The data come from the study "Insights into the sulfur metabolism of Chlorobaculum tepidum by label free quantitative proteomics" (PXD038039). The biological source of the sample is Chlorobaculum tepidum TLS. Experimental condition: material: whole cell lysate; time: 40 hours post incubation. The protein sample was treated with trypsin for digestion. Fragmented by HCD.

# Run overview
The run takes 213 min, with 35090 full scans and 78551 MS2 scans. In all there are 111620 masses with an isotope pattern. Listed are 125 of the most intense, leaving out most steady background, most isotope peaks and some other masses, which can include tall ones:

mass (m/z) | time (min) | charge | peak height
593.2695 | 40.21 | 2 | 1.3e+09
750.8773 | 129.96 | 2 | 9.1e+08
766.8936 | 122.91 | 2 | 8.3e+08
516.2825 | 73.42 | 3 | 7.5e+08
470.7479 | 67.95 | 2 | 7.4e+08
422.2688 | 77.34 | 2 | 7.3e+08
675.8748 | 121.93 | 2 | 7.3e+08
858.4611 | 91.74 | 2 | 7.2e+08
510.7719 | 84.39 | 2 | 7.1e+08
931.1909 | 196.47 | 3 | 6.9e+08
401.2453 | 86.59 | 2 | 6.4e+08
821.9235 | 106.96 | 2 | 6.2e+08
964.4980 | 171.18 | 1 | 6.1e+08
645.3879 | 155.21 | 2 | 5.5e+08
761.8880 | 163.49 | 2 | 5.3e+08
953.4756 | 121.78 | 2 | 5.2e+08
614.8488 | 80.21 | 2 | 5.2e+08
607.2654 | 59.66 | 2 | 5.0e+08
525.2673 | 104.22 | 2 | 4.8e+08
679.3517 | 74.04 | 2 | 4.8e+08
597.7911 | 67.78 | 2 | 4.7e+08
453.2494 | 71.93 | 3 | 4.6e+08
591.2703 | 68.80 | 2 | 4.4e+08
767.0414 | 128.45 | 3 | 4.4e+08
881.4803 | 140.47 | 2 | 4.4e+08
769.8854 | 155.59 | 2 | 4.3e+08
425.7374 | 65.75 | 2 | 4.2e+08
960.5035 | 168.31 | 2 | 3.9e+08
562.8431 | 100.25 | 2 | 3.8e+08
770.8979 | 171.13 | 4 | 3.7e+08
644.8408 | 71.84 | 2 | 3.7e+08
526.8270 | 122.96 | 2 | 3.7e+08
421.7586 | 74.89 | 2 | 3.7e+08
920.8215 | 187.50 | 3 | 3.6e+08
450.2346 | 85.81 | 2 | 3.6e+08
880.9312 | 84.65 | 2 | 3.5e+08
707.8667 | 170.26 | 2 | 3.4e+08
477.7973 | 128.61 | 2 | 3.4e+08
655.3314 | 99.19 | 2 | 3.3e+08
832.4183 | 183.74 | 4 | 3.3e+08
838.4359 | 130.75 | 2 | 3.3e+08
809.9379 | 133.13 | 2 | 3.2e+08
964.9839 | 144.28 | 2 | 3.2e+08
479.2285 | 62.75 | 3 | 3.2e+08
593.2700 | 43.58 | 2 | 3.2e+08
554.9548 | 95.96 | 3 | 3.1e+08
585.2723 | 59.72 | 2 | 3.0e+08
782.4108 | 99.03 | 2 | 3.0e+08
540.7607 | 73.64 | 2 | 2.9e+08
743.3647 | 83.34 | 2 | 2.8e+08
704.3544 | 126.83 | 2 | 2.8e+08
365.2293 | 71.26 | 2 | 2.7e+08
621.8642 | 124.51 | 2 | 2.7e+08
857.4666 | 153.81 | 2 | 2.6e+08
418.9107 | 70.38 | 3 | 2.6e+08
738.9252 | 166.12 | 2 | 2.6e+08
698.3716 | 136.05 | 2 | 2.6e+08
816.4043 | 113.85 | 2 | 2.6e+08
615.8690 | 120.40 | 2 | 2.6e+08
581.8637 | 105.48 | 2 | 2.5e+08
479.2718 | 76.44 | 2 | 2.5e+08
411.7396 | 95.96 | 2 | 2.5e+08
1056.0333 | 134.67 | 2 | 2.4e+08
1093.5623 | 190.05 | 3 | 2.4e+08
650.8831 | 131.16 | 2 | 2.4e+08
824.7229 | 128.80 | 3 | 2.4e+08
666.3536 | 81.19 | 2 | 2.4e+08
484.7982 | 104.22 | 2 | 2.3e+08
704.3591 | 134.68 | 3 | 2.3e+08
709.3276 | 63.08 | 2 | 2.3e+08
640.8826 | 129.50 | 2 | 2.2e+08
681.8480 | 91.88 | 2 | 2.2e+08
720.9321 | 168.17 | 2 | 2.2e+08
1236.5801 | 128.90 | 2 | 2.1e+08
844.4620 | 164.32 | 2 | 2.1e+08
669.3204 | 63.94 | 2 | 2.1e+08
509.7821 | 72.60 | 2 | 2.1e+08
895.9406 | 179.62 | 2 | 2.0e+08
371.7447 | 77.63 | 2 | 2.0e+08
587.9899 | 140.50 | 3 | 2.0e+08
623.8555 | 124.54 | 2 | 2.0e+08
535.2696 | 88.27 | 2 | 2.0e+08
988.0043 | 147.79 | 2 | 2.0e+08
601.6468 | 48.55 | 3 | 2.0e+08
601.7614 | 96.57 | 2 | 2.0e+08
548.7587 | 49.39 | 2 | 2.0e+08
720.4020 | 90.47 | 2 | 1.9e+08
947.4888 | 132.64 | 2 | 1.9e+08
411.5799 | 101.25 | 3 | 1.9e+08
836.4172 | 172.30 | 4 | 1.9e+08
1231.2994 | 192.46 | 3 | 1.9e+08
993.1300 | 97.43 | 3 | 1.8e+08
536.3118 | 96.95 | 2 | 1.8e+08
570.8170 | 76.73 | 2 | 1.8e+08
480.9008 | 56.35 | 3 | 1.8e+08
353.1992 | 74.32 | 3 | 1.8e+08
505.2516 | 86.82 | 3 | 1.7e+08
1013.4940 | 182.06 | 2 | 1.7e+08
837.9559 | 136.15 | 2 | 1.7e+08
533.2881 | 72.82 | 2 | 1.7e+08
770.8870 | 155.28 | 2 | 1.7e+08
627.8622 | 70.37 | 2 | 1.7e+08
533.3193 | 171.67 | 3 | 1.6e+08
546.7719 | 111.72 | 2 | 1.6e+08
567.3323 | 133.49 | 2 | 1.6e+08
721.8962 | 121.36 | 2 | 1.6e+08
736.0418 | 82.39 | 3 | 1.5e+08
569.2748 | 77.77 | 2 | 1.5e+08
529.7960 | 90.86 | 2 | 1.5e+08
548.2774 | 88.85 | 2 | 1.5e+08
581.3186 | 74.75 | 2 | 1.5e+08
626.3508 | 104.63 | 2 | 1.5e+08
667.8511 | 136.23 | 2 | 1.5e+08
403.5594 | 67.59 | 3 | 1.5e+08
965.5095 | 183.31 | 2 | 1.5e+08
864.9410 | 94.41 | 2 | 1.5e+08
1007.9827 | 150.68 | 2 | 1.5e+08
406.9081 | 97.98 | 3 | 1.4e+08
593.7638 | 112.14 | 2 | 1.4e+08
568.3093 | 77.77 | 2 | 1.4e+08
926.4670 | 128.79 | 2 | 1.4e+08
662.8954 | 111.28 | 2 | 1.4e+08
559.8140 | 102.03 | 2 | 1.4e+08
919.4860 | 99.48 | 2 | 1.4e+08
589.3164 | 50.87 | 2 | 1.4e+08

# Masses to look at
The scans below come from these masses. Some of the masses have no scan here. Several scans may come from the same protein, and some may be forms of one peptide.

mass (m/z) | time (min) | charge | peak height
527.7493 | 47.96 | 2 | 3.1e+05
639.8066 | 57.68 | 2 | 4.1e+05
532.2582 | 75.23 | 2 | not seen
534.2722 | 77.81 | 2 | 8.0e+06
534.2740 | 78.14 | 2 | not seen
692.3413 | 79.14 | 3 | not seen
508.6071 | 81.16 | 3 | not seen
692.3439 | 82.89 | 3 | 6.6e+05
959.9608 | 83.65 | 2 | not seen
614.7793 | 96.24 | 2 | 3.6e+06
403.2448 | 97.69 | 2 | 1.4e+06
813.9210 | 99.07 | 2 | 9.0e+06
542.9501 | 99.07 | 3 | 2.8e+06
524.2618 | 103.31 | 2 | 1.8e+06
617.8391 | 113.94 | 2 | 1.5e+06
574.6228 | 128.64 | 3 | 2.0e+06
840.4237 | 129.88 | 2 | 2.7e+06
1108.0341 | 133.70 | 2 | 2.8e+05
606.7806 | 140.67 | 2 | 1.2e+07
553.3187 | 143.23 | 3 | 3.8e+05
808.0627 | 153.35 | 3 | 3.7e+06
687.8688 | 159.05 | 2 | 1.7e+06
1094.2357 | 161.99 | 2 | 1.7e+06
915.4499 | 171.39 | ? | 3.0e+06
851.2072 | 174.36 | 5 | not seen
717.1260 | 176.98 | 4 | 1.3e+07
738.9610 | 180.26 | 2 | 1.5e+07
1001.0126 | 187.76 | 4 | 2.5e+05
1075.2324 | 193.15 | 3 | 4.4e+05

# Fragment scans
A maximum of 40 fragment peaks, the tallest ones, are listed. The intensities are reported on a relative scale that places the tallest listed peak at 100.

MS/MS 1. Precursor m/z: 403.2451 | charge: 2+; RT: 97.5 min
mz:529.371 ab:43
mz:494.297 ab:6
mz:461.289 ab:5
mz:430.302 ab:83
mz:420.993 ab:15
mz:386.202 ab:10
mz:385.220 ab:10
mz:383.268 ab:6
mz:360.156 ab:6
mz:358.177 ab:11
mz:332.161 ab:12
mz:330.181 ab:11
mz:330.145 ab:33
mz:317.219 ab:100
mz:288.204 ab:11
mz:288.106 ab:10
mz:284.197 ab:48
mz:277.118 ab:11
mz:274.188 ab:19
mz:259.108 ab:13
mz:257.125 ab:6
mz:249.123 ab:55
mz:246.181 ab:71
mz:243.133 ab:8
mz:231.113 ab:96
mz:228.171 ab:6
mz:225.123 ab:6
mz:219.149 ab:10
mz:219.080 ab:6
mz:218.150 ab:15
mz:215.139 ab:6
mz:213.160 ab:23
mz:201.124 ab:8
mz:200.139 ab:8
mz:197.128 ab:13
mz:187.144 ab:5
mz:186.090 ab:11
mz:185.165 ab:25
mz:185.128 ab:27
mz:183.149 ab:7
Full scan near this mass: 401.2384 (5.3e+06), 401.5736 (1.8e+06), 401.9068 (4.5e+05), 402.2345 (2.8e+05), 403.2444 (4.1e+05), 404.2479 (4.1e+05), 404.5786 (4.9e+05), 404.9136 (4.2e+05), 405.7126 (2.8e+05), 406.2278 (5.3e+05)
Matched peaks: 246.181 (y2 +VK); 317.219 (y3 +A); 430.302 (y4 +I); 529.371 (y5 +V); 277.118 (b2 +EF); 228.171 (y2-H2O); 259.108 (b2-H2O); 358.177 (b3-H2O); 249.123 (a2); 185.128 (internal IA); 185.165 (internal VI-CO); 213.160 (internal VI); 284.197 (internal VIA); 383.268 (internal VIAV)
Suggested sequence: EFVIAVK
Match probability: 98%
Source protein: Formate-dependent phosphoribosylglycinamide formyltransferase (purT, Q8KDJ0)

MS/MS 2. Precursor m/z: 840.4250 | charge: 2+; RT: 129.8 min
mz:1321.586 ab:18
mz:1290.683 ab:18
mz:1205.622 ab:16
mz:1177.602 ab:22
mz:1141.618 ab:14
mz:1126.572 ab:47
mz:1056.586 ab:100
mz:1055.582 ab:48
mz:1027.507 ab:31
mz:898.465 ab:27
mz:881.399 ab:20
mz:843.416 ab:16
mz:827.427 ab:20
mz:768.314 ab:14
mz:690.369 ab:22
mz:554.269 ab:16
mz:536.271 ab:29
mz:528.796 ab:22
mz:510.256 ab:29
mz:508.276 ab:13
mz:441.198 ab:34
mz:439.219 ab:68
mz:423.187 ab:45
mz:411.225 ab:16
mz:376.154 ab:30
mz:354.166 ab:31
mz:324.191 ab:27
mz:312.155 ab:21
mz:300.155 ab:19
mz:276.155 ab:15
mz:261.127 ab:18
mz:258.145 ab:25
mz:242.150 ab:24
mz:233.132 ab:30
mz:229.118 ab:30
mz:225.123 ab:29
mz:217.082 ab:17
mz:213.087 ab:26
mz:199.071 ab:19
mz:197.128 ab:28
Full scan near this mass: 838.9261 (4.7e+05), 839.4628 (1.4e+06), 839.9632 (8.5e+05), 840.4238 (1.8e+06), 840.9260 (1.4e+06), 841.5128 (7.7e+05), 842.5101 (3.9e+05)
Matched peaks: 690.369 (y6); 827.427 (y7 +H); 898.465 (y8 +A); 1027.507 (y9 +E); 1126.572 (y10 +V); 225.123 (b2 +[-17.0265]-QI); 354.166 (b3 +E); 441.198 (b4 +S); 1321.586 (b12); 423.187 (b4-H2O); 536.271 (b5-H2O); 197.128 (a2); 300.155 (internal VEA)
Suggested sequence: [-17.0265]-QIESIVEAHSDELVK
Match probability: 99%
Source protein: DUF4160 domain-containing protein (CT1927, Q8KB63)

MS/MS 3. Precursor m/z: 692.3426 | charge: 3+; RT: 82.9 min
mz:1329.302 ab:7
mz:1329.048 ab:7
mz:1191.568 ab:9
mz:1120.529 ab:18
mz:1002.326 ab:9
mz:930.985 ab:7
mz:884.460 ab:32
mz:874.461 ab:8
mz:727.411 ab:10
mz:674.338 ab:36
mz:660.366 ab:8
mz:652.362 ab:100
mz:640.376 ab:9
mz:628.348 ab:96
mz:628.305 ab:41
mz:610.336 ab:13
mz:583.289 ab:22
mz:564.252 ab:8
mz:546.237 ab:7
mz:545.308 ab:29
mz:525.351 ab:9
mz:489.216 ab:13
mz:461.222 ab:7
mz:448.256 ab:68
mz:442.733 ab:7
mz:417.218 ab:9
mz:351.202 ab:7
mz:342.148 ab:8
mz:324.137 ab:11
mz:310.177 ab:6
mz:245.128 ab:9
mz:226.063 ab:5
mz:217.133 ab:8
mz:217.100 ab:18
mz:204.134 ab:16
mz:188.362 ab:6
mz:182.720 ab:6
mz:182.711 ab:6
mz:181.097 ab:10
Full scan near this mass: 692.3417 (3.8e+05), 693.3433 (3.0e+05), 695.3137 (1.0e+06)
Matched peaks: 181.097 (y3²⁺ +ADR); 884.460 (y8); 442.733 (y8²⁺); 525.351 (b5); 640.376 (b6 +D); 727.411 (b7 +S); 1120.529 (b10 +YDD); 1191.568 (b11 +A)
Suggested sequence: RVVAVDSYDDAPAQQVADR
Match probability: 90%
Source protein: Formate-dependent phosphoribosylglycinamide formyltransferase (purT, Q8KDJ0)

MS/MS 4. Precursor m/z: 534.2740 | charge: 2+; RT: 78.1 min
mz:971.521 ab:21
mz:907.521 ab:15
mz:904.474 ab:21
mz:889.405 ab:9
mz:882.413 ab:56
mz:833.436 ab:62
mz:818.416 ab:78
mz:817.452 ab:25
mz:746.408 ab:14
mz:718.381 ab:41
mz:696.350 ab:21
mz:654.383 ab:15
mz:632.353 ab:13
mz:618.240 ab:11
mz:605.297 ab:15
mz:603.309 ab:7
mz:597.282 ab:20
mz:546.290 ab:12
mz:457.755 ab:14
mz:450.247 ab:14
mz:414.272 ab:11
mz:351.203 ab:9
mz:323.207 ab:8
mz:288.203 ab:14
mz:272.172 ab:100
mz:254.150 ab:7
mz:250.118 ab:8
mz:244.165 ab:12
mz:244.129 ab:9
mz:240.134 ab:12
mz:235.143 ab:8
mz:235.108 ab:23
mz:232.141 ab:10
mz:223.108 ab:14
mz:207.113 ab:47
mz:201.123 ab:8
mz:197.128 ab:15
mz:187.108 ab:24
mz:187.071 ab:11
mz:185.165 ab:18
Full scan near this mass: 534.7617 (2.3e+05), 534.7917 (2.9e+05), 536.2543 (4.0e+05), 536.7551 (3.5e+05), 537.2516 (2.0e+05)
Matched peaks: 288.203 (y2 +LR); 546.290 (y4 +EE); 746.408 (y6 +SL); 833.436 (y7 +S); 904.474 (y8 +A); 235.108 (b2 +YA); 207.113 (a2)
Suggested sequence: YASSLEELR
Match probability: 99%
Source protein: Formate-dependent phosphoribosylglycinamide formyltransferase (purT, Q8KDJ0)

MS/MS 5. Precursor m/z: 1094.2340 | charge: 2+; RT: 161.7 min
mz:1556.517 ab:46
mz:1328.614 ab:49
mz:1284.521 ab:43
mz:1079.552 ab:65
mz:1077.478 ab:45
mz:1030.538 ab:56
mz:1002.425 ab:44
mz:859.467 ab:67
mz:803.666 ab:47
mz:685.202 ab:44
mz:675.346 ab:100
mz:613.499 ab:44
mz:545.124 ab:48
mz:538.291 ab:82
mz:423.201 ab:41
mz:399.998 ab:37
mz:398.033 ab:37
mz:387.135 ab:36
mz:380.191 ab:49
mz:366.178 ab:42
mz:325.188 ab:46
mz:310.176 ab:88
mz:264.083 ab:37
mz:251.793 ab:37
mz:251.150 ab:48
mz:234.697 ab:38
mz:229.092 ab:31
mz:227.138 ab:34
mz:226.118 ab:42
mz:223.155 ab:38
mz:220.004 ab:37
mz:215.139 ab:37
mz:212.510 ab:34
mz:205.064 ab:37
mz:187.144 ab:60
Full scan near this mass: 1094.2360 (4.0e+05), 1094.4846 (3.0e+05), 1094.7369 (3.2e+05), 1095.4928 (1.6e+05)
Matched peaks: -
Suggested sequence: no confident match

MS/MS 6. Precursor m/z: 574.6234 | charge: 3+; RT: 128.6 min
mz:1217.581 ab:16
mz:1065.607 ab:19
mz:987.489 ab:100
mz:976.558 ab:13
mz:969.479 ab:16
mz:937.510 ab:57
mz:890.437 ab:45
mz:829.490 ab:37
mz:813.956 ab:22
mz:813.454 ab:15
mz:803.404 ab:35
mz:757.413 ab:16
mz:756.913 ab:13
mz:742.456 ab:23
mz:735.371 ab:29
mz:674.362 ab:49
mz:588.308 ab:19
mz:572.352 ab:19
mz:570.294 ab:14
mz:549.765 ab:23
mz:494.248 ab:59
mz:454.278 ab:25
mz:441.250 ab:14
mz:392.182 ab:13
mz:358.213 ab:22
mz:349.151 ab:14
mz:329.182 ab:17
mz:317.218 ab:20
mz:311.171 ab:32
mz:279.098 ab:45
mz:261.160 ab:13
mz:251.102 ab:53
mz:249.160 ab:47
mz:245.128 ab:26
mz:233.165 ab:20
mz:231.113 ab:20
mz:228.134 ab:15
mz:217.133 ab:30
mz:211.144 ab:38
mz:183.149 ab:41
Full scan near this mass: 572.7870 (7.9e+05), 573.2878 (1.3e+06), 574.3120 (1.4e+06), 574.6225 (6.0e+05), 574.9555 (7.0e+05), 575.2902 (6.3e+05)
Matched peaks: 317.218 (y3 +GLK); 454.278 (y4 +H); 674.362 (y6 +GY); 803.404 (y7 +E); 890.437 (y8 +S); 987.489 (y9 +P); 494.248 (y9²⁺); 1217.581 (y11 +TE); 245.128 (b2 +FP); 358.213 (b3 +L); 735.371 (b6 +FTE); 969.479 (y9-H2O); 549.765 (y10-H2O²⁺); 217.133 (a2); 183.149 (internal PL-CO); 211.144 (internal PL); 233.165 (internal LF-CO); 261.160 (internal LF)
Suggested sequence: FPLFTEPSEGYHGLK
Match probability: 99%
Source protein: O-acetylhomoserine (Thiol)-lyase (cysD, Q8KES8)
Probable co-eluting peptide: ATFSGIINGLR, 2+, precursor 574.83. Ions: 572.352 (y5); 742.456 (y7); 829.490 (y8); 976.558 (y9)

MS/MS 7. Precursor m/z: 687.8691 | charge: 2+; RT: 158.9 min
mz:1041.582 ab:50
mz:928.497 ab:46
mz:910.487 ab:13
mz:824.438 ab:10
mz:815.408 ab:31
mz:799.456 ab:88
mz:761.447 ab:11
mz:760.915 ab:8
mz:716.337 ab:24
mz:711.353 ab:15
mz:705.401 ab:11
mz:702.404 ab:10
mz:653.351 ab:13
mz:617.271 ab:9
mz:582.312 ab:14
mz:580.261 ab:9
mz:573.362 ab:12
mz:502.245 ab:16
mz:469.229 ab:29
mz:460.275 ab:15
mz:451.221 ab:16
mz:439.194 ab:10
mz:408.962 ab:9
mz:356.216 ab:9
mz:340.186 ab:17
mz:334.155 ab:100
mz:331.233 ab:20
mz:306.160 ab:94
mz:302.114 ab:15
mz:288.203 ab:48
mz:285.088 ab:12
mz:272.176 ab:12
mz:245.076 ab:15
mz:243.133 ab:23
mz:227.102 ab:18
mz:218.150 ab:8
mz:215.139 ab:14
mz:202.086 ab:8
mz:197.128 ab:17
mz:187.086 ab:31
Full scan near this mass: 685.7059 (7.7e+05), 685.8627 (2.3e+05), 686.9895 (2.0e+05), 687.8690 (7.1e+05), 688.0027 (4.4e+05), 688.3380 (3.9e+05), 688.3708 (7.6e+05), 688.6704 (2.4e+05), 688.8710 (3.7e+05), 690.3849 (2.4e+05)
Matched peaks: 218.150 (y2 +AK); 331.233 (y3 +L); 460.275 (y4 +E); 573.362 (y5 +L); 702.404 (y6 +E); 799.456 (y7 +P); 928.497 (y8 +E); 1041.582 (y9 +L); 334.155 (b2 +FW); 910.487 (y8-H2O); 306.160 (a2); 215.139 (internal LE-CO); 227.102 (internal EP); 243.133 (internal LE); 340.186 (internal LEP); 356.216 (internal LEL); 469.229 (internal LEPE); 582.312 (internal PELEL); 653.351 (internal PELELA)
Suggested sequence: FWLEPELELAK
Match probability: 99%
Source protein: DUF4160 domain-containing protein (CT1927, Q8KB63)
Probable co-eluting peptide: WDLELYENALVVDSHMK, 3+, precursor 688.00. Ions: 302.114 (b2); 502.245 (y4); 617.271 (y5); 716.337 (y6); 815.408 (y7)

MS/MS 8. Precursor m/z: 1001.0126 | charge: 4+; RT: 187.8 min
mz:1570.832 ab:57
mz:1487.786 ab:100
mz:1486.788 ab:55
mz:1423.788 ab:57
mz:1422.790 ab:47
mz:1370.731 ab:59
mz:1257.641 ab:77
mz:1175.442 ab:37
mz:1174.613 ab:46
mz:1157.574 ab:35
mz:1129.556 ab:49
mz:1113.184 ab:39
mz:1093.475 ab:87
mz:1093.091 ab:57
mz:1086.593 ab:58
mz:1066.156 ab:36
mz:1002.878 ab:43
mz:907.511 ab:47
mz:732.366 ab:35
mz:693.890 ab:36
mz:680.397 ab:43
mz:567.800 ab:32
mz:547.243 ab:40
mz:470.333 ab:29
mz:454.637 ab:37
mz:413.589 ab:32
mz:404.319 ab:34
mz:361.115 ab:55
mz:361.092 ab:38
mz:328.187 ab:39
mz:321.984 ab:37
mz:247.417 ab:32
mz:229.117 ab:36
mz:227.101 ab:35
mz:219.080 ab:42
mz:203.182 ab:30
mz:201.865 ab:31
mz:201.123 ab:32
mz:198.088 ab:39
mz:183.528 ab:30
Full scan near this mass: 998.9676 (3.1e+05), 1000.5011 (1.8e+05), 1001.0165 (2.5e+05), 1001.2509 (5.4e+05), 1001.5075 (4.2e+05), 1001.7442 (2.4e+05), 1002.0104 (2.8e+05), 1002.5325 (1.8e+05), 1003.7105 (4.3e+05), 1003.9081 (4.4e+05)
Matched peaks: -
Suggested sequence: unknown

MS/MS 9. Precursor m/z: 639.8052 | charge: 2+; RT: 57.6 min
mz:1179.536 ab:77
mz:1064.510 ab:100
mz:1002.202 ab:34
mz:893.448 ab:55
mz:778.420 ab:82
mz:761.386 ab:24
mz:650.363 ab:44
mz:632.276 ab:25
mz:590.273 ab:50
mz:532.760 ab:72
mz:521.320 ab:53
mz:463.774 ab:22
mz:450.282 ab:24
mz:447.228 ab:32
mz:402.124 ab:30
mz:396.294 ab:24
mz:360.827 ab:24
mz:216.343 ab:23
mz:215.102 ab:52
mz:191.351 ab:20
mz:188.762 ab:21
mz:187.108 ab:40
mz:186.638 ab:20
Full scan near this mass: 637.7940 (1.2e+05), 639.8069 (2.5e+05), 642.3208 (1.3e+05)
Matched peaks: 450.282 (y3 +FRK); 521.320 (y4 +A); 650.363 (y5 +E); 778.420 (y6 +Q); 893.448 (y7 +D); 447.228 (y7²⁺); 1064.510 (y9 +GN); 532.760 (y9²⁺); 1179.536 (y10 +D); 590.273 (y10²⁺); 215.102 (b2 +VD); 187.108 (a2); 402.124 (internal DGND)
Suggested sequence: VDGNDQEAFRK
Match probability: 99%
Source protein: O-acetylhomoserine (Thiol)-lyase (cysD, Q8KES8)

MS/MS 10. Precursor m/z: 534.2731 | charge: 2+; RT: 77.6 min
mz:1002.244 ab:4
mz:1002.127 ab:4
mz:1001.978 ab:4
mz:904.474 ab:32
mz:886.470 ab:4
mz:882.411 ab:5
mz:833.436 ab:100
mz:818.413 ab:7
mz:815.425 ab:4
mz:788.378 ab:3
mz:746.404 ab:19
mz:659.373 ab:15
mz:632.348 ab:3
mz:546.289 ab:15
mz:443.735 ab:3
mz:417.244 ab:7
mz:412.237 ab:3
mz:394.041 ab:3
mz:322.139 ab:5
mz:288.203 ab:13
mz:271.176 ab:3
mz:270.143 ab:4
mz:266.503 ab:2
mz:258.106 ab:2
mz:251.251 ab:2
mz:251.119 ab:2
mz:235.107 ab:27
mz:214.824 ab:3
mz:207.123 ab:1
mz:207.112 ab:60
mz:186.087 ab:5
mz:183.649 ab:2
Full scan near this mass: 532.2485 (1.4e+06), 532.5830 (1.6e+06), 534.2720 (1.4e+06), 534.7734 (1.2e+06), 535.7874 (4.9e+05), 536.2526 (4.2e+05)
The same precursor as scan 4. Recurring here: that scan's b2, y2, y4, y6, y7 and y8.
Matched peaks: 288.203 (y2 +LR); 417.244 (y3 +E); 546.289 (y4 +E); 659.373 (y5 +L); 746.404 (y6 +S); 833.436 (y7 +S); 904.474 (y8 +A); 235.107 (b2 +YA); 322.139 (b3 +S); 271.176 (y2-NH3); 815.425 (y7-H2O); 886.470 (y8-H2O); 443.735 (y8-H2O²⁺); 207.112 (a2)
Suggested sequence: YASSLEELR
Match probability: 99%
Source protein: Formate-dependent phosphoribosylglycinamide formyltransferase (purT, Q8KDJ0)

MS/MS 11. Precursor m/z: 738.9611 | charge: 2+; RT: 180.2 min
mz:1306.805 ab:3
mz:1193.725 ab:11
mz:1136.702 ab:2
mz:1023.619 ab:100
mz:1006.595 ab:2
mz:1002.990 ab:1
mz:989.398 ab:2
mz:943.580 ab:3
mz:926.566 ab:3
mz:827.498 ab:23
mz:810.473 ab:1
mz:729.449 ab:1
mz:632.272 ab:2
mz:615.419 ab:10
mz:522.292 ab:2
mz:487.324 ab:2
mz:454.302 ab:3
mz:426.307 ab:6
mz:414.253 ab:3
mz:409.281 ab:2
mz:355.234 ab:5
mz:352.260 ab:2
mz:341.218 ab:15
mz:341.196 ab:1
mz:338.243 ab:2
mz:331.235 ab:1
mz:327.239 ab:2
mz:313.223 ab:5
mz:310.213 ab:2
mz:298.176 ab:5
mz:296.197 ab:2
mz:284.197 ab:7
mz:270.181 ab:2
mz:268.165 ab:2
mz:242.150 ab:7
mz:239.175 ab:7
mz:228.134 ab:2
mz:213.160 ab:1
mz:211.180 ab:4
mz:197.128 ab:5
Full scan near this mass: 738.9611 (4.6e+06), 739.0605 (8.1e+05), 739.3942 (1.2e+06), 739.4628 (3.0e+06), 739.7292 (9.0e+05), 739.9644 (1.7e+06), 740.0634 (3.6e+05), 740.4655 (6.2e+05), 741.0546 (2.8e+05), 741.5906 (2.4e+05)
Matched peaks: 615.419 (y5); 827.498 (y7 +PD); 414.253 (y7²⁺); 926.566 (y8 +V); 1023.619 (y9 +P); 1136.702 (y10 +L); 1193.725 (y11 +G); 1306.805 (y12 +L); 284.197 (b3 +AVL); 341.218 (b4 +G); 454.302 (b5 +L); 810.473 (y7-NH3); 1006.595 (y9-NH3); 313.223 (a4); 426.307 (a5); 197.128 (internal PV); 213.160 (internal VL); 268.165 (internal GLP); 270.181 (internal VLG); 310.213 (internal LPV); 522.292 (internal PVPDI)
Suggested sequence: AVLGLPVPDITLLR
Match probability: 99%
Source protein: Formate-dependent phosphoribosylglycinamide formyltransferase (purT, Q8KDJ0)

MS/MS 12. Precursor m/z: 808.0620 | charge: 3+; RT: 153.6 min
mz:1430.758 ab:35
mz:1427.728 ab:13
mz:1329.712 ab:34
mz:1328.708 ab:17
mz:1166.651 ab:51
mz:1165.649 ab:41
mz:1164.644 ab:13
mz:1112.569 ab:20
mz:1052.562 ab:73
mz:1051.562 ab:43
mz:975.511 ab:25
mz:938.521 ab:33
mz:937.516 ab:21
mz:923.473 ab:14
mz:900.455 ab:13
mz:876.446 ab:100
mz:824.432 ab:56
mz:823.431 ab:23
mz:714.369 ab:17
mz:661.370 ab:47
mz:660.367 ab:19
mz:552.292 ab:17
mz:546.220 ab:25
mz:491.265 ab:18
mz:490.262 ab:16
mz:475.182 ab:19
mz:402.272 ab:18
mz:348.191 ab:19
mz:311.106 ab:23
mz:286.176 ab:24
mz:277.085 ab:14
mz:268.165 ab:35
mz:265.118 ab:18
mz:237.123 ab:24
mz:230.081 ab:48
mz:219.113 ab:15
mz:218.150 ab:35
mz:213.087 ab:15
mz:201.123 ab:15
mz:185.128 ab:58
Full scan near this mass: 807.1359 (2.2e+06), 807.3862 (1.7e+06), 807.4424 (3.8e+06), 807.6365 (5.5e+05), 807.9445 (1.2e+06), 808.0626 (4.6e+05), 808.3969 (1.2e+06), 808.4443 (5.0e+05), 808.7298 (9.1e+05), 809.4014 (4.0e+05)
Matched peaks: 218.150 (y2 +AK); 402.272 (y4 +AI); 876.446 (y8); 975.511 (y9 +V); 1112.569 (y10 +H); 1427.728 (y13 +PAF); 714.369 (y13²⁺); 185.128 (b2 +AL); 348.191 (b3 +Y); 201.123 (y2-NH3); 475.182 (internal PDFD); 546.220 (internal PDFDA); 552.292 (internal PAFHV)
Suggested sequence: ALYM[+15.9949]ESIGNPAFHVPDFDAIAK
Match probability: 90%
Source protein: O-acetylhomoserine (Thiol)-lyase (cysD, Q8KES8)

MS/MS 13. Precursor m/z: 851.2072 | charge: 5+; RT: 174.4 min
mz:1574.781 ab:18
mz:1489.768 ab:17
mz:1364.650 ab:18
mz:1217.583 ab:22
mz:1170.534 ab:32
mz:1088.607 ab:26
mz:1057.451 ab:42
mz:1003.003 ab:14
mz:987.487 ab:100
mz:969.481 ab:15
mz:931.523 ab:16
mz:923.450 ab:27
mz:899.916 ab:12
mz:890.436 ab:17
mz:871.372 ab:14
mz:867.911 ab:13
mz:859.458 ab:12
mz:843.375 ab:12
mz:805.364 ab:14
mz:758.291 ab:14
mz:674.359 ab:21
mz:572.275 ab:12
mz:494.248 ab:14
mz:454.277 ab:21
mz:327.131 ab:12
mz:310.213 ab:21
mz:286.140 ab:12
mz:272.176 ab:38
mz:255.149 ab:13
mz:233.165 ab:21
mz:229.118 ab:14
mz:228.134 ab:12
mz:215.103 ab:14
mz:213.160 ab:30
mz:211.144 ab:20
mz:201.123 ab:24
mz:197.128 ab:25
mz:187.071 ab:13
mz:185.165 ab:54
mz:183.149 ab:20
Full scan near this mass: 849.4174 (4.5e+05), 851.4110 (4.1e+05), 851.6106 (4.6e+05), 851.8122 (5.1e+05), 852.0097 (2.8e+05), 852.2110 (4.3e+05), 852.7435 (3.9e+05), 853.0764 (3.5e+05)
Compared with scan 6, the neutral mass is about 2530.15 Da heavier. Shared peaks include scan 6's y4, y6, y8, y9, y9²⁺ and y11.
Matched peaks: 454.277 (y4); 674.359 (y6 +GY); 890.436 (y8 +SE); 987.487 (y9 +P); 494.248 (y9²⁺); 1217.583 (y11 +TE); 1364.650 (y12 +F); 1574.781 (y14 +PL); 1057.451 (b11); 1170.534 (b12 +I); 969.481 (y9-H2O); 272.176 (a2); 183.149 (internal PL-CO); 185.165 (internal IV-CO); 187.071 (internal DA); 211.144 (internal PL); 213.160 (internal IV); 215.103 (internal VD); 228.134 (internal IGG); 286.140 (internal VDA)
Suggested sequence: WIGGHGTSM[+15.9949]GGIIVDAGTFDWGNGKFPLFTEPSEGYHGLK
Match probability: 60%
Could also be: something unlisted, 40%
Source protein: O-acetylhomoserine (Thiol)-lyase (cysD, Q8KES8), if the peptide is right

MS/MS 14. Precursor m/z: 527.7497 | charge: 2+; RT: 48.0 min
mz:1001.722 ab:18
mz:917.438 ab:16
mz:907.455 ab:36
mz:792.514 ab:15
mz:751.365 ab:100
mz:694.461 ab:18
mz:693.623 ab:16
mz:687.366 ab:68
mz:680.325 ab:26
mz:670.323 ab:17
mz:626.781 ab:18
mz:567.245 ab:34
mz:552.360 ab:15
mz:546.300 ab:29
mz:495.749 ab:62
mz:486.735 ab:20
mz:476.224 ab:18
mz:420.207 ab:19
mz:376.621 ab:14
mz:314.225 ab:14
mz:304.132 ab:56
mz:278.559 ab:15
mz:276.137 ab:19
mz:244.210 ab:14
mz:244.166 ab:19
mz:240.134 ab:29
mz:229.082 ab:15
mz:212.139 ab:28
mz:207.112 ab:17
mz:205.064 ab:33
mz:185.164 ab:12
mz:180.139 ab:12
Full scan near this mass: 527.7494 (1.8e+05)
Matched peaks: 420.207 (y4); 567.245 (y5 +M[+15.9949]); 680.325 (y6 +L); 751.365 (y7 +A); 907.455 (y9 +GV); 205.064 (b2 +M[+15.9949]G); 304.132 (b3 +V); 687.366 (y7-CH4SO); 240.134 (b3-CH4SO); 276.137 (a3); 495.749 (p-CH4SO²⁺)
Suggested sequence: M[+15.9949]GVALM[+15.9949]SGEK
Match probability: 99%
Source protein: Formate-dependent phosphoribosylglycinamide formyltransferase (purT, Q8KDJ0)

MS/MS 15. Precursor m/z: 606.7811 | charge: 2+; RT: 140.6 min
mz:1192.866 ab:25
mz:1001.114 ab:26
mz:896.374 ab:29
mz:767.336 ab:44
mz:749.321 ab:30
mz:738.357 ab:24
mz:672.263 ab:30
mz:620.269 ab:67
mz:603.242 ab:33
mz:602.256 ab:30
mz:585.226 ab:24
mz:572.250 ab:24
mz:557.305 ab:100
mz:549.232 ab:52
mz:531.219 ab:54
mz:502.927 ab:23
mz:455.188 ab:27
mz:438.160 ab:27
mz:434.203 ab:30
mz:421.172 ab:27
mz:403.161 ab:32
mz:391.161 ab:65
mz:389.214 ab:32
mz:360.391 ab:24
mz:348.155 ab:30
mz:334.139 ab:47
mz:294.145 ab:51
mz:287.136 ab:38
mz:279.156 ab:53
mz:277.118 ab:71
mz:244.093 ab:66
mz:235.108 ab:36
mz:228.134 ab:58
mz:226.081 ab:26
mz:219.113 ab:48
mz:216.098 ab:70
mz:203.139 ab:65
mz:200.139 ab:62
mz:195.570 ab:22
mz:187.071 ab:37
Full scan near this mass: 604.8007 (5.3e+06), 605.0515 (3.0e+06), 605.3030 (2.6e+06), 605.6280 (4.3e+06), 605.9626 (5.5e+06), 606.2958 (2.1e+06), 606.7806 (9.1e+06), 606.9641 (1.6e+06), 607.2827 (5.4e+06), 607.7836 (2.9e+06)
Matched peaks: 203.139 (y2 +LA); 187.071 (b2 +AD); 334.139 (b3 +F); 421.172 (b4 +S); 549.232 (b5 +Q); 620.269 (b6 +A); 767.336 (b7 +F); 896.374 (b8 +E); 403.161 (b4-H2O); 531.219 (b5-H2O); 602.256 (b6-H2O); 603.242 (b6-NH3); 749.321 (b7-H2O); 287.136 (internal SQA); 348.155 (internal AFE); 391.161 (internal FEN); 434.203 (internal FSQA)
Suggested sequence: ADFSQAFENLA
Match probability: 99%
Source protein: O-acetylhomoserine (Thiol)-lyase (cysD, Q8KES8)

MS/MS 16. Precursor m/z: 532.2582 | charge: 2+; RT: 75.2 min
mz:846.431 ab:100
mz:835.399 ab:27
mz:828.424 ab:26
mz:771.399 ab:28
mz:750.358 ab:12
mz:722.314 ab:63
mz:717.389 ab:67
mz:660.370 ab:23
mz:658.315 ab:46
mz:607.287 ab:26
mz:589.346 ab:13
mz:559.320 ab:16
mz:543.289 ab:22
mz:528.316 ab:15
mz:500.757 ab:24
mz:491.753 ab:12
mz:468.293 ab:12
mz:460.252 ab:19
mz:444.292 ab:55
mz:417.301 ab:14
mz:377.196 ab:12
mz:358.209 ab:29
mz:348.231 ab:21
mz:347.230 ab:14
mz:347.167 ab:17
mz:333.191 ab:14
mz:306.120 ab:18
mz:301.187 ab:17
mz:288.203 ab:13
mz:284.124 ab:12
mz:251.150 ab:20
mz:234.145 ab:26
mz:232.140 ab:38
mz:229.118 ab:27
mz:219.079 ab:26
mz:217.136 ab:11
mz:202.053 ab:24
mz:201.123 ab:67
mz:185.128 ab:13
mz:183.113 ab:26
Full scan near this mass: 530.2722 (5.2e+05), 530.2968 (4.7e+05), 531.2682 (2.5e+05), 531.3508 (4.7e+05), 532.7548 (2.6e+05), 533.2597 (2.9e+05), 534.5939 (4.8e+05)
Matched peaks: 232.140 (y2 +GR); 347.167 (y3 +D); 460.252 (y4 +L); 607.287 (y5 +M[+15.9949]); 722.314 (y6 +D); 835.399 (y7 +I); 229.118 (b2 +EV); 543.289 (y5-CH4SO); 658.315 (y6-CH4SO); 771.399 (y7-CH4SO); 201.123 (a2)
Suggested sequence: EVIDM[+15.9949]LDGR
Match probability: 99%
Source protein: Formate-dependent phosphoribosylglycinamide formyltransferase (purT, Q8KDJ0)

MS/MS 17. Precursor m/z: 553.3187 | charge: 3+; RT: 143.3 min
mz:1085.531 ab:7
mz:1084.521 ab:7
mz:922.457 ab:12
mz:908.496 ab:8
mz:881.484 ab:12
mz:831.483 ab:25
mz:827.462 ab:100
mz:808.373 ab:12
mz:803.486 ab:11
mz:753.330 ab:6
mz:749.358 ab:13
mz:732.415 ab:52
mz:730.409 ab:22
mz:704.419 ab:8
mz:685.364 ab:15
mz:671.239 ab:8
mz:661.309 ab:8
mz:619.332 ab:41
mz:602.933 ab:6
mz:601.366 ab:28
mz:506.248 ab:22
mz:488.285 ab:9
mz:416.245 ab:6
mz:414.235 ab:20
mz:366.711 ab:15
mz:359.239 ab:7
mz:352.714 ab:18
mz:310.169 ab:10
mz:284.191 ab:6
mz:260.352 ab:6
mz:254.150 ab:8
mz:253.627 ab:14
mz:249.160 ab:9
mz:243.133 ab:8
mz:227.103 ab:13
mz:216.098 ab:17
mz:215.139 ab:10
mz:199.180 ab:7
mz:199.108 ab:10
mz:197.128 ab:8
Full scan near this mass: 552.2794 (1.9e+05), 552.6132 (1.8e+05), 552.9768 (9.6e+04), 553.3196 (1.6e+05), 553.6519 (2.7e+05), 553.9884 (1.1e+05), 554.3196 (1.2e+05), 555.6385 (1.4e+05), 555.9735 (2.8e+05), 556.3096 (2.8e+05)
Matched peaks: 359.239 (y3 +AIR); 488.285 (y4 +E); 601.366 (y5 +I); 730.409 (y6 +E); 827.462 (y7 +P); 414.235 (y7²⁺); 506.248 (b4); 253.627 (b4²⁺); 619.332 (b5 +I); 310.169 (b5²⁺); 732.415 (b6 +I); 366.711 (b6²⁺); 831.483 (b7 +V); 416.245 (b7²⁺); 704.419 (a6); 803.486 (a7); 197.128 (internal VP); 199.108 (internal PE-CO); 215.139 (internal EI-CO); 227.103 (internal PE); 243.133 (internal EI)
Suggested sequence: HRPDIIVPEIEAIR
Match probability: 99%
Source protein: Formate-dependent phosphoribosylglycinamide formyltransferase (purT, Q8KDJ0)

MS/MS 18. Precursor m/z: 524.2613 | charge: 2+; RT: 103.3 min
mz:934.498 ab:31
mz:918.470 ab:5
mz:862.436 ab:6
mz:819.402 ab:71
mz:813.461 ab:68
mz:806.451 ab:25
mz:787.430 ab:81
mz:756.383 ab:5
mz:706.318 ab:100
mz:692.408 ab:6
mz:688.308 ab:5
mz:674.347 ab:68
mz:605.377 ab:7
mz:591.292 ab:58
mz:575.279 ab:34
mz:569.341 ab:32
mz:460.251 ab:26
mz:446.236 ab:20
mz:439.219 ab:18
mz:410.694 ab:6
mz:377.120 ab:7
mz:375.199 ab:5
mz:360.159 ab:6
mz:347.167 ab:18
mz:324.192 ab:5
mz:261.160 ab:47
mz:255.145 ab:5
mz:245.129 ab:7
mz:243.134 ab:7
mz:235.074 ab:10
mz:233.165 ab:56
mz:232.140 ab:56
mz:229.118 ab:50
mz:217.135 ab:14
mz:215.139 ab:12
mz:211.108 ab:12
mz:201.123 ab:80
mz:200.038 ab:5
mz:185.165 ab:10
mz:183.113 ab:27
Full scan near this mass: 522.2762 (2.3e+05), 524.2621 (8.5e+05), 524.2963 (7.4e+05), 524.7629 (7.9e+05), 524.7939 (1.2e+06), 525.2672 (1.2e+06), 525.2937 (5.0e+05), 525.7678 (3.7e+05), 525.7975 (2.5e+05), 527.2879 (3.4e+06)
Compared with scan 16, the neutral mass is about 15.99 Da lighter. Recurring here: scan 16's b2, y2, y3 and y4. Shifted by that mass: that scan's y5 to 591.292, y6 to 706.318, y7 to 819.402.
Matched peaks: 232.140 (y2 +GR); 347.167 (y3 +D); 460.251 (y4 +L); 591.292 (y5 +M); 706.318 (y6 +D); 819.402 (y7 +I); 918.470 (y8 +V); 229.118 (b2 +EV); 688.308 (y6-H2O); 211.108 (b2-H2O); 324.192 (b3-H2O); 439.219 (b4-H2O); 201.123 (a2); 360.159 (internal IDM)
Suggested sequence: EVIDMLDGR
Match probability: 99%
Source protein: Formate-dependent phosphoribosylglycinamide formyltransferase (purT, Q8KDJ0)
Probable co-eluting peptide: IFIVEAAER, 2+, precursor 524.29. Ions: 261.160 (b2); 375.199 (y3); 446.236 (y4); 575.279 (y5); 674.347 (y6); 787.430 (y7); 934.498 (y8)

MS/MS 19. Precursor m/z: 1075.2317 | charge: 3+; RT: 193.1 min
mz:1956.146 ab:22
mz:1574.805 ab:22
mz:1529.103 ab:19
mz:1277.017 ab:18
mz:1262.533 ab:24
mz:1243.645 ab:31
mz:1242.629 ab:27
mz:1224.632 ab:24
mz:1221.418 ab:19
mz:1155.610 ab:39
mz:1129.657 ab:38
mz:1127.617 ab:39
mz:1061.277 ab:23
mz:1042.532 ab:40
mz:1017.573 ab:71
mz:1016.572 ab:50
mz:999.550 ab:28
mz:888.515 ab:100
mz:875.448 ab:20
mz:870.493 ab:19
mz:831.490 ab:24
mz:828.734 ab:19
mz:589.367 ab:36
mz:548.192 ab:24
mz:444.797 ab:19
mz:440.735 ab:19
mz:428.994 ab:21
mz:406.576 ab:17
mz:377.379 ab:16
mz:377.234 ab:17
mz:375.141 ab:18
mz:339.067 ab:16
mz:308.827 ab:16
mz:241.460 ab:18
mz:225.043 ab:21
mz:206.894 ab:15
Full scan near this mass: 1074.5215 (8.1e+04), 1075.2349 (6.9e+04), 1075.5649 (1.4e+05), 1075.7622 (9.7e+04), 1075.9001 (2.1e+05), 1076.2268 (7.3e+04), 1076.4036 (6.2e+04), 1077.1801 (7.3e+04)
Matched peaks: 589.367 (y5); 831.490 (y7 +LE); 888.515 (y8 +G); 1016.572 (y9 +Q); 1129.657 (y10 +L); 1042.532 (b10); 1155.610 (b11 +I); 999.550 (y9-NH3); 1224.632 (b12-H2O); 1127.617 (a11)
Suggested sequence: VEGLRDFGPAISPFNSFM[+15.9949]LLQGLETLSLR
Match probability: 90%
Source protein: O-acetylhomoserine (Thiol)-lyase (cysD, Q8KES8)

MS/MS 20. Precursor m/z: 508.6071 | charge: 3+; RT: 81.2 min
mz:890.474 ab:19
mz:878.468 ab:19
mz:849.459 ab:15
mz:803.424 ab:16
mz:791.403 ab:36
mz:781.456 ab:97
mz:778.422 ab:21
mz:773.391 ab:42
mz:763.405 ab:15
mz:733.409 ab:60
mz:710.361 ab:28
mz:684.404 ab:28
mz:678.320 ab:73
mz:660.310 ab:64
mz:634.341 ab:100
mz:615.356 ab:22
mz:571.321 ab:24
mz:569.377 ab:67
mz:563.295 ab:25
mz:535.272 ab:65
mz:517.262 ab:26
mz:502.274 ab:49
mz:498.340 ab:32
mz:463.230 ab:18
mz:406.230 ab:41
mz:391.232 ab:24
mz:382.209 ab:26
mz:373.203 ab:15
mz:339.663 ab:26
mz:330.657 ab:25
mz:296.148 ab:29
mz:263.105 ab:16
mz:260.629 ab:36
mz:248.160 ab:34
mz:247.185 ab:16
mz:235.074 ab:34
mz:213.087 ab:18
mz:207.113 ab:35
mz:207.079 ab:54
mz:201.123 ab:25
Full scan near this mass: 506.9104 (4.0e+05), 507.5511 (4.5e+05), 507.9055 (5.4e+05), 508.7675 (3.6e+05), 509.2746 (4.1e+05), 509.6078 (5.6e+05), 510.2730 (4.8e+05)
Matched peaks: 248.160 (y2 +TK); 406.230 (y4 +SA); 535.272 (y5 +E); 634.341 (y6 +V); 733.409 (y7 +V); 463.230 (b4); 260.629 (b5²⁺ +G); 296.148 (b6²⁺ +A); 678.320 (b7 +S); 339.663 (b7²⁺); 791.403 (b8 +I); 890.474 (b9 +V); 517.262 (y5-H2O); 660.310 (b7-H2O); 330.657 (b7-H2O²⁺); 773.391 (b8-H2O); 763.405 (a8); 201.123 (internal SI)
Suggested sequence: PIDHGASIVVESATK
Match probability: 99%
Source protein: O-acetylhomoserine (Thiol)-lyase (cysD, Q8KES8)

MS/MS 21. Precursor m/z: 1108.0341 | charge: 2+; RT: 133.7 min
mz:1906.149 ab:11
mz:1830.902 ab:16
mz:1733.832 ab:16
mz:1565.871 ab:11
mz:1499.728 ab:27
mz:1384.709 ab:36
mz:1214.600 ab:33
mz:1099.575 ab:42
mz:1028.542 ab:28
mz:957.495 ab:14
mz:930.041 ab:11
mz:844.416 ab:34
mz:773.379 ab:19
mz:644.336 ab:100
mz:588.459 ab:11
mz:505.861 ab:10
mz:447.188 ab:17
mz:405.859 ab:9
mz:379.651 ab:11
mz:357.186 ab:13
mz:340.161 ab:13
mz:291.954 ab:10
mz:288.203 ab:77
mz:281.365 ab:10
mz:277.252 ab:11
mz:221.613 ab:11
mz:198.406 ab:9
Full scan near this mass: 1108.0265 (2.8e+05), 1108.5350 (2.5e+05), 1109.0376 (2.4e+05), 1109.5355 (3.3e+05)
Matched peaks: 288.203 (y2 +IR); 644.336 (y6); 773.379 (y7 +E); 844.416 (y8 +A); 957.495 (y9 +L); 1028.542 (y10 +A); 1099.575 (y11 +A); 1214.600 (y12 +D); 1384.709 (y14 +GL); 1499.728 (y15 +D); 1733.832 (y17 +SF); 1830.902 (y18 +P); 447.188 (internal PSFD)
Suggested sequence: VGNNPSFDGLDAALAEPGSDIR
Match probability: 99%
Source protein: Formate-dependent phosphoribosylglycinamide formyltransferase (purT, Q8KDJ0)

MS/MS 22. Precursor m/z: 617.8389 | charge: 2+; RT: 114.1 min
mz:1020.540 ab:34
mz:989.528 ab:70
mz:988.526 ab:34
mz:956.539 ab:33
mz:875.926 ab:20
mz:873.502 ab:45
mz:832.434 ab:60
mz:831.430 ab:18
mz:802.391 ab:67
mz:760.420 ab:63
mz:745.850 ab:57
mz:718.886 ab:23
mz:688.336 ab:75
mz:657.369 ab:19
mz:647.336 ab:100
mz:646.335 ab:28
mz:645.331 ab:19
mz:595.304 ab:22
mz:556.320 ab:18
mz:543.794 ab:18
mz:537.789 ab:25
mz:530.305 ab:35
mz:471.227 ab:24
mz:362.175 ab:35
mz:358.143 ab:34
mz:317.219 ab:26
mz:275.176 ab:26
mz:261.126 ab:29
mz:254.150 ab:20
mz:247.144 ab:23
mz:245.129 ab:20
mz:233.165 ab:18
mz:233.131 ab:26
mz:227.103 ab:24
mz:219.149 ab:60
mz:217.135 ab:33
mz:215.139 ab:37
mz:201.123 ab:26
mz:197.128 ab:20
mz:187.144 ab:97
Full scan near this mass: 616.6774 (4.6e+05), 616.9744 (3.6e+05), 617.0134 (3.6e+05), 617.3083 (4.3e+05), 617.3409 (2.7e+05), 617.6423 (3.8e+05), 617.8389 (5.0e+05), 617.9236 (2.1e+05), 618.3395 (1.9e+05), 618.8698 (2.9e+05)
Matched peaks: 317.219 (y3 +LGK); 647.336 (y7); 760.420 (y8 +L); 873.502 (y9 +L); 1020.540 (y10 +M[+15.9949]); 215.139 (b2 +TI); 362.175 (b3 +M[+15.9949]); 956.539 (y10-CH4SO); 197.128 (b2-H2O); 187.144 (a2)
Suggested sequence: TIM[+15.9949]LLGSGELGK
Match probability: 90%
Source protein: Formate-dependent phosphoribosylglycinamide formyltransferase (purT, Q8KDJ0)

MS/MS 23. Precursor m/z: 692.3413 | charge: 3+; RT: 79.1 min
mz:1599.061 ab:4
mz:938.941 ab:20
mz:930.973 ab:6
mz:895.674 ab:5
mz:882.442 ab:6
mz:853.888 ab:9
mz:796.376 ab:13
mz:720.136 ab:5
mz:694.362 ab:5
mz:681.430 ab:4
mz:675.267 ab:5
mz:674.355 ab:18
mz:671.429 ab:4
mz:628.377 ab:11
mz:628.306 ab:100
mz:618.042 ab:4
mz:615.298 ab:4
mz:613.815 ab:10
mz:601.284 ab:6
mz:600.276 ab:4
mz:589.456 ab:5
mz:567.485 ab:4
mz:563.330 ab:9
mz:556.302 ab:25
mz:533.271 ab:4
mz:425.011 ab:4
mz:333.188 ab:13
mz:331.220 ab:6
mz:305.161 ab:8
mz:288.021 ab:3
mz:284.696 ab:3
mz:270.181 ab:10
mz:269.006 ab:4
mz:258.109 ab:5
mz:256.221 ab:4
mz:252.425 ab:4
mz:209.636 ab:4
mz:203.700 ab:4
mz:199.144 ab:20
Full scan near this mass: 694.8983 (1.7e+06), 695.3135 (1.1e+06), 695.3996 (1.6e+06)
Matched peaks: 331.220 (y2 +RR); 556.302 (y10²⁺); 613.815 (y11²⁺ +D); 796.376 (y14²⁺ +SYD); 853.888 (y15²⁺ +D); 938.941 (y17²⁺ +AV); 199.144 (b2 +VV); 270.181 (b3 +A)
Suggested sequence: VVAVDSYDDAPAQQVADRR
Match probability: 90%
Source protein: Formate-dependent phosphoribosylglycinamide formyltransferase (purT, Q8KDJ0)

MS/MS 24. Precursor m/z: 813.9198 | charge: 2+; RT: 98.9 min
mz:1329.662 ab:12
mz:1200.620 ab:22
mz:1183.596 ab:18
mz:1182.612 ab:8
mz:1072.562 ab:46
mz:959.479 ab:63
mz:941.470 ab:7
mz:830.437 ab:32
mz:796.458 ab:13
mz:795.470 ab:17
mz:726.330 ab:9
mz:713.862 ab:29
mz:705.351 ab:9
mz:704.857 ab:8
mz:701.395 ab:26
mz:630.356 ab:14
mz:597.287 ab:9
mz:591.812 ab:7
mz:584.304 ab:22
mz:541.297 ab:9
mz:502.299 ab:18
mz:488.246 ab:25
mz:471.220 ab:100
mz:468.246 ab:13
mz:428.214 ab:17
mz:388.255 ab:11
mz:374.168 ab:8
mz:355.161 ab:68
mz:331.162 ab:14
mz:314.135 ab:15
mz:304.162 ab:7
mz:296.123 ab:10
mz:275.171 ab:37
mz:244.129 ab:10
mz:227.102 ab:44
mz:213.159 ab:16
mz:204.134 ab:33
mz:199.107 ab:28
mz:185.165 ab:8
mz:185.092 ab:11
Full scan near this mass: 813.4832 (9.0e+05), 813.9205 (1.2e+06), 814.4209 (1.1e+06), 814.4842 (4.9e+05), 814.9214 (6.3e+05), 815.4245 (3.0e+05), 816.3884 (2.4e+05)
Matched peaks: 204.134 (y2 +GK); 275.171 (y3 +A); 388.255 (y4 +I); 502.299 (y5 +N); 630.356 (y6 +Q); 701.395 (y7 +A); 830.437 (y8 +E); 959.479 (y9 +E); 1072.562 (y10 +L); 1200.620 (y11 +Q); 1329.662 (y12 +E); 713.862 (y13²⁺ +P); 941.470 (y9-H2O); 1182.612 (y11-H2O); 1183.596 (y11-NH3); 591.812 (y11-H2O²⁺); 704.857 (y13-H2O²⁺); 705.351 (y13-NH3²⁺); 185.092 (internal SP); 199.107 (internal PE-CO); 227.102 (internal PE); 296.123 (internal SPE-H2O); 314.135 (internal SPE); 355.161 (internal PEQ); 468.246 (internal PEQL); 597.287 (internal PEQLE); 726.330 (internal PEQLEE)
Suggested sequence: ISPEQLEEAQNIAGK
Match probability: 99%
Source protein: Formate-dependent phosphoribosylglycinamide formyltransferase (purT, Q8KDJ0)

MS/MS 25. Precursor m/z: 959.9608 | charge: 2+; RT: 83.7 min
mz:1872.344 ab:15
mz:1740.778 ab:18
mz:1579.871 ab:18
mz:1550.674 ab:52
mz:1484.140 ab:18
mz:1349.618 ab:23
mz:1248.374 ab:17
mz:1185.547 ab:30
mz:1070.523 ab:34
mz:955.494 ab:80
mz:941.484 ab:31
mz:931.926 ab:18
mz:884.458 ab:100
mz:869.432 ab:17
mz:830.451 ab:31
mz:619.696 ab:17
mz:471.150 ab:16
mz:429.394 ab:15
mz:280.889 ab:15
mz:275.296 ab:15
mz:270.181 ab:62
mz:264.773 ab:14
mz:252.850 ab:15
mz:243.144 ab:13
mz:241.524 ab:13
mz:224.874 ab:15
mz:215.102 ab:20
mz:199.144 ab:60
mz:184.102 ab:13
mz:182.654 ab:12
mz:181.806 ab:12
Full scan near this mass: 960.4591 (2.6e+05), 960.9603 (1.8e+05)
Matched peaks: 884.458 (y8); 955.494 (y9 +A); 1070.523 (y10 +D); 1185.547 (y11 +D); 1550.674 (y14 +DSY); 199.144 (b2 +VV); 270.181 (b3 +A); 215.102 (internal VD)
Suggested sequence: VVAVDSYDDAPAQQVADR
Match probability: 90%
Source protein: Formate-dependent phosphoribosylglycinamide formyltransferase (purT, Q8KDJ0)

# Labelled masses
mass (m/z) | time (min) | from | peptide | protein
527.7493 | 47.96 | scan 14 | M[+15.9949]GVALM[+15.9949]SGEK | purT
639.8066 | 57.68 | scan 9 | VDGNDQEAFRK | cysD
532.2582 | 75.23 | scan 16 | EVIDM[+15.9949]LDGR | purT
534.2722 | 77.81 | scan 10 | YASSLEELR | purT
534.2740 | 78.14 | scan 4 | YASSLEELR | purT
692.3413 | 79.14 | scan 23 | VVAVDSYDDAPAQQVADRR | purT
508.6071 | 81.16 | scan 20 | PIDHGASIVVESATK | cysD
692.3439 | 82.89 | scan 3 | RVVAVDSYDDAPAQQVADR | purT
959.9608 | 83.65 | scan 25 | VVAVDSYDDAPAQQVADR | purT
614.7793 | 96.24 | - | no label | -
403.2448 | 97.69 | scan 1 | EFVIAVK | purT
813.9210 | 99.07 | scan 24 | ISPEQLEEAQNIAGK | purT
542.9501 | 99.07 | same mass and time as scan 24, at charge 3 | ISPEQLEEAQNIAGK | purT
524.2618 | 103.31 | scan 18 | EVIDMLDGR | purT
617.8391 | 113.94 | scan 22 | TIM[+15.9949]LLGSGELGK | purT
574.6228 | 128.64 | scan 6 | FPLFTEPSEGYHGLK | cysD
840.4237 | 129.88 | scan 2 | [-17.0265]-QIESIVEAHSDELVK | DUF4160 domain-containing protein (Q8KB63)
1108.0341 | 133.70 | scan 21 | VGNNPSFDGLDAALAEPGSDIR | purT
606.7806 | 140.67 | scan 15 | ADFSQAFENLA | cysD
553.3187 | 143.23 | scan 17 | HRPDIIVPEIEAIR | purT
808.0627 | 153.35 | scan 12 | ALYM[+15.9949]ESIGNPAFHVPDFDAIAK | cysD
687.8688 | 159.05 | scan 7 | FWLEPELELAK | DUF4160 domain-containing protein (Q8KB63)
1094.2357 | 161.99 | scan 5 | no label | -
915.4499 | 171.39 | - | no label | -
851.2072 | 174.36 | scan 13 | WIGGHGTSM[+15.9949]GGIIVDAGTFDWGNGKFPLFTEPSEGYHGLK (uncertain) | cysD, if the peptide is right
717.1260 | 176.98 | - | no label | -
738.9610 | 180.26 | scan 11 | AVLGLPVPDITLLR | purT
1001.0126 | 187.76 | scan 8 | no label | -
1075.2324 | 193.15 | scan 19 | VEGLRDFGPAISPFNSFM[+15.9949]LLQGLETLSLR | cysD

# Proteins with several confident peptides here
- Scans 1, 3, 4, 10, 11, 14, 16, 17, 18, 21, 22, 23, 24 and 25: 12 peptides of Formate-dependent phosphoribosylglycinamide formyltransferase (purT, Q8KDJ0). These scans cover residues 4-22, 27-55, 64-77, 124-132, 230-244, 298-311, 323-344 and 357-366 of its 392 residues.
- Scans 2 and 7: 2 peptides of DUF4160 domain-containing protein (CT1927, Q8KB63). These scans cover residues 36-46 and 57-71 of its 79 residues.
- Scans 6, 9, 12, 15, 19 and 20: 6 peptides of O-acetylhomoserine (Thiol)-lyase (cysD, Q8KES8). These scans cover residues 134-144, 152-173, 197-211, 237-251, 267-295 and 419-429 of its 429 residues. Scan 13 may belong here too.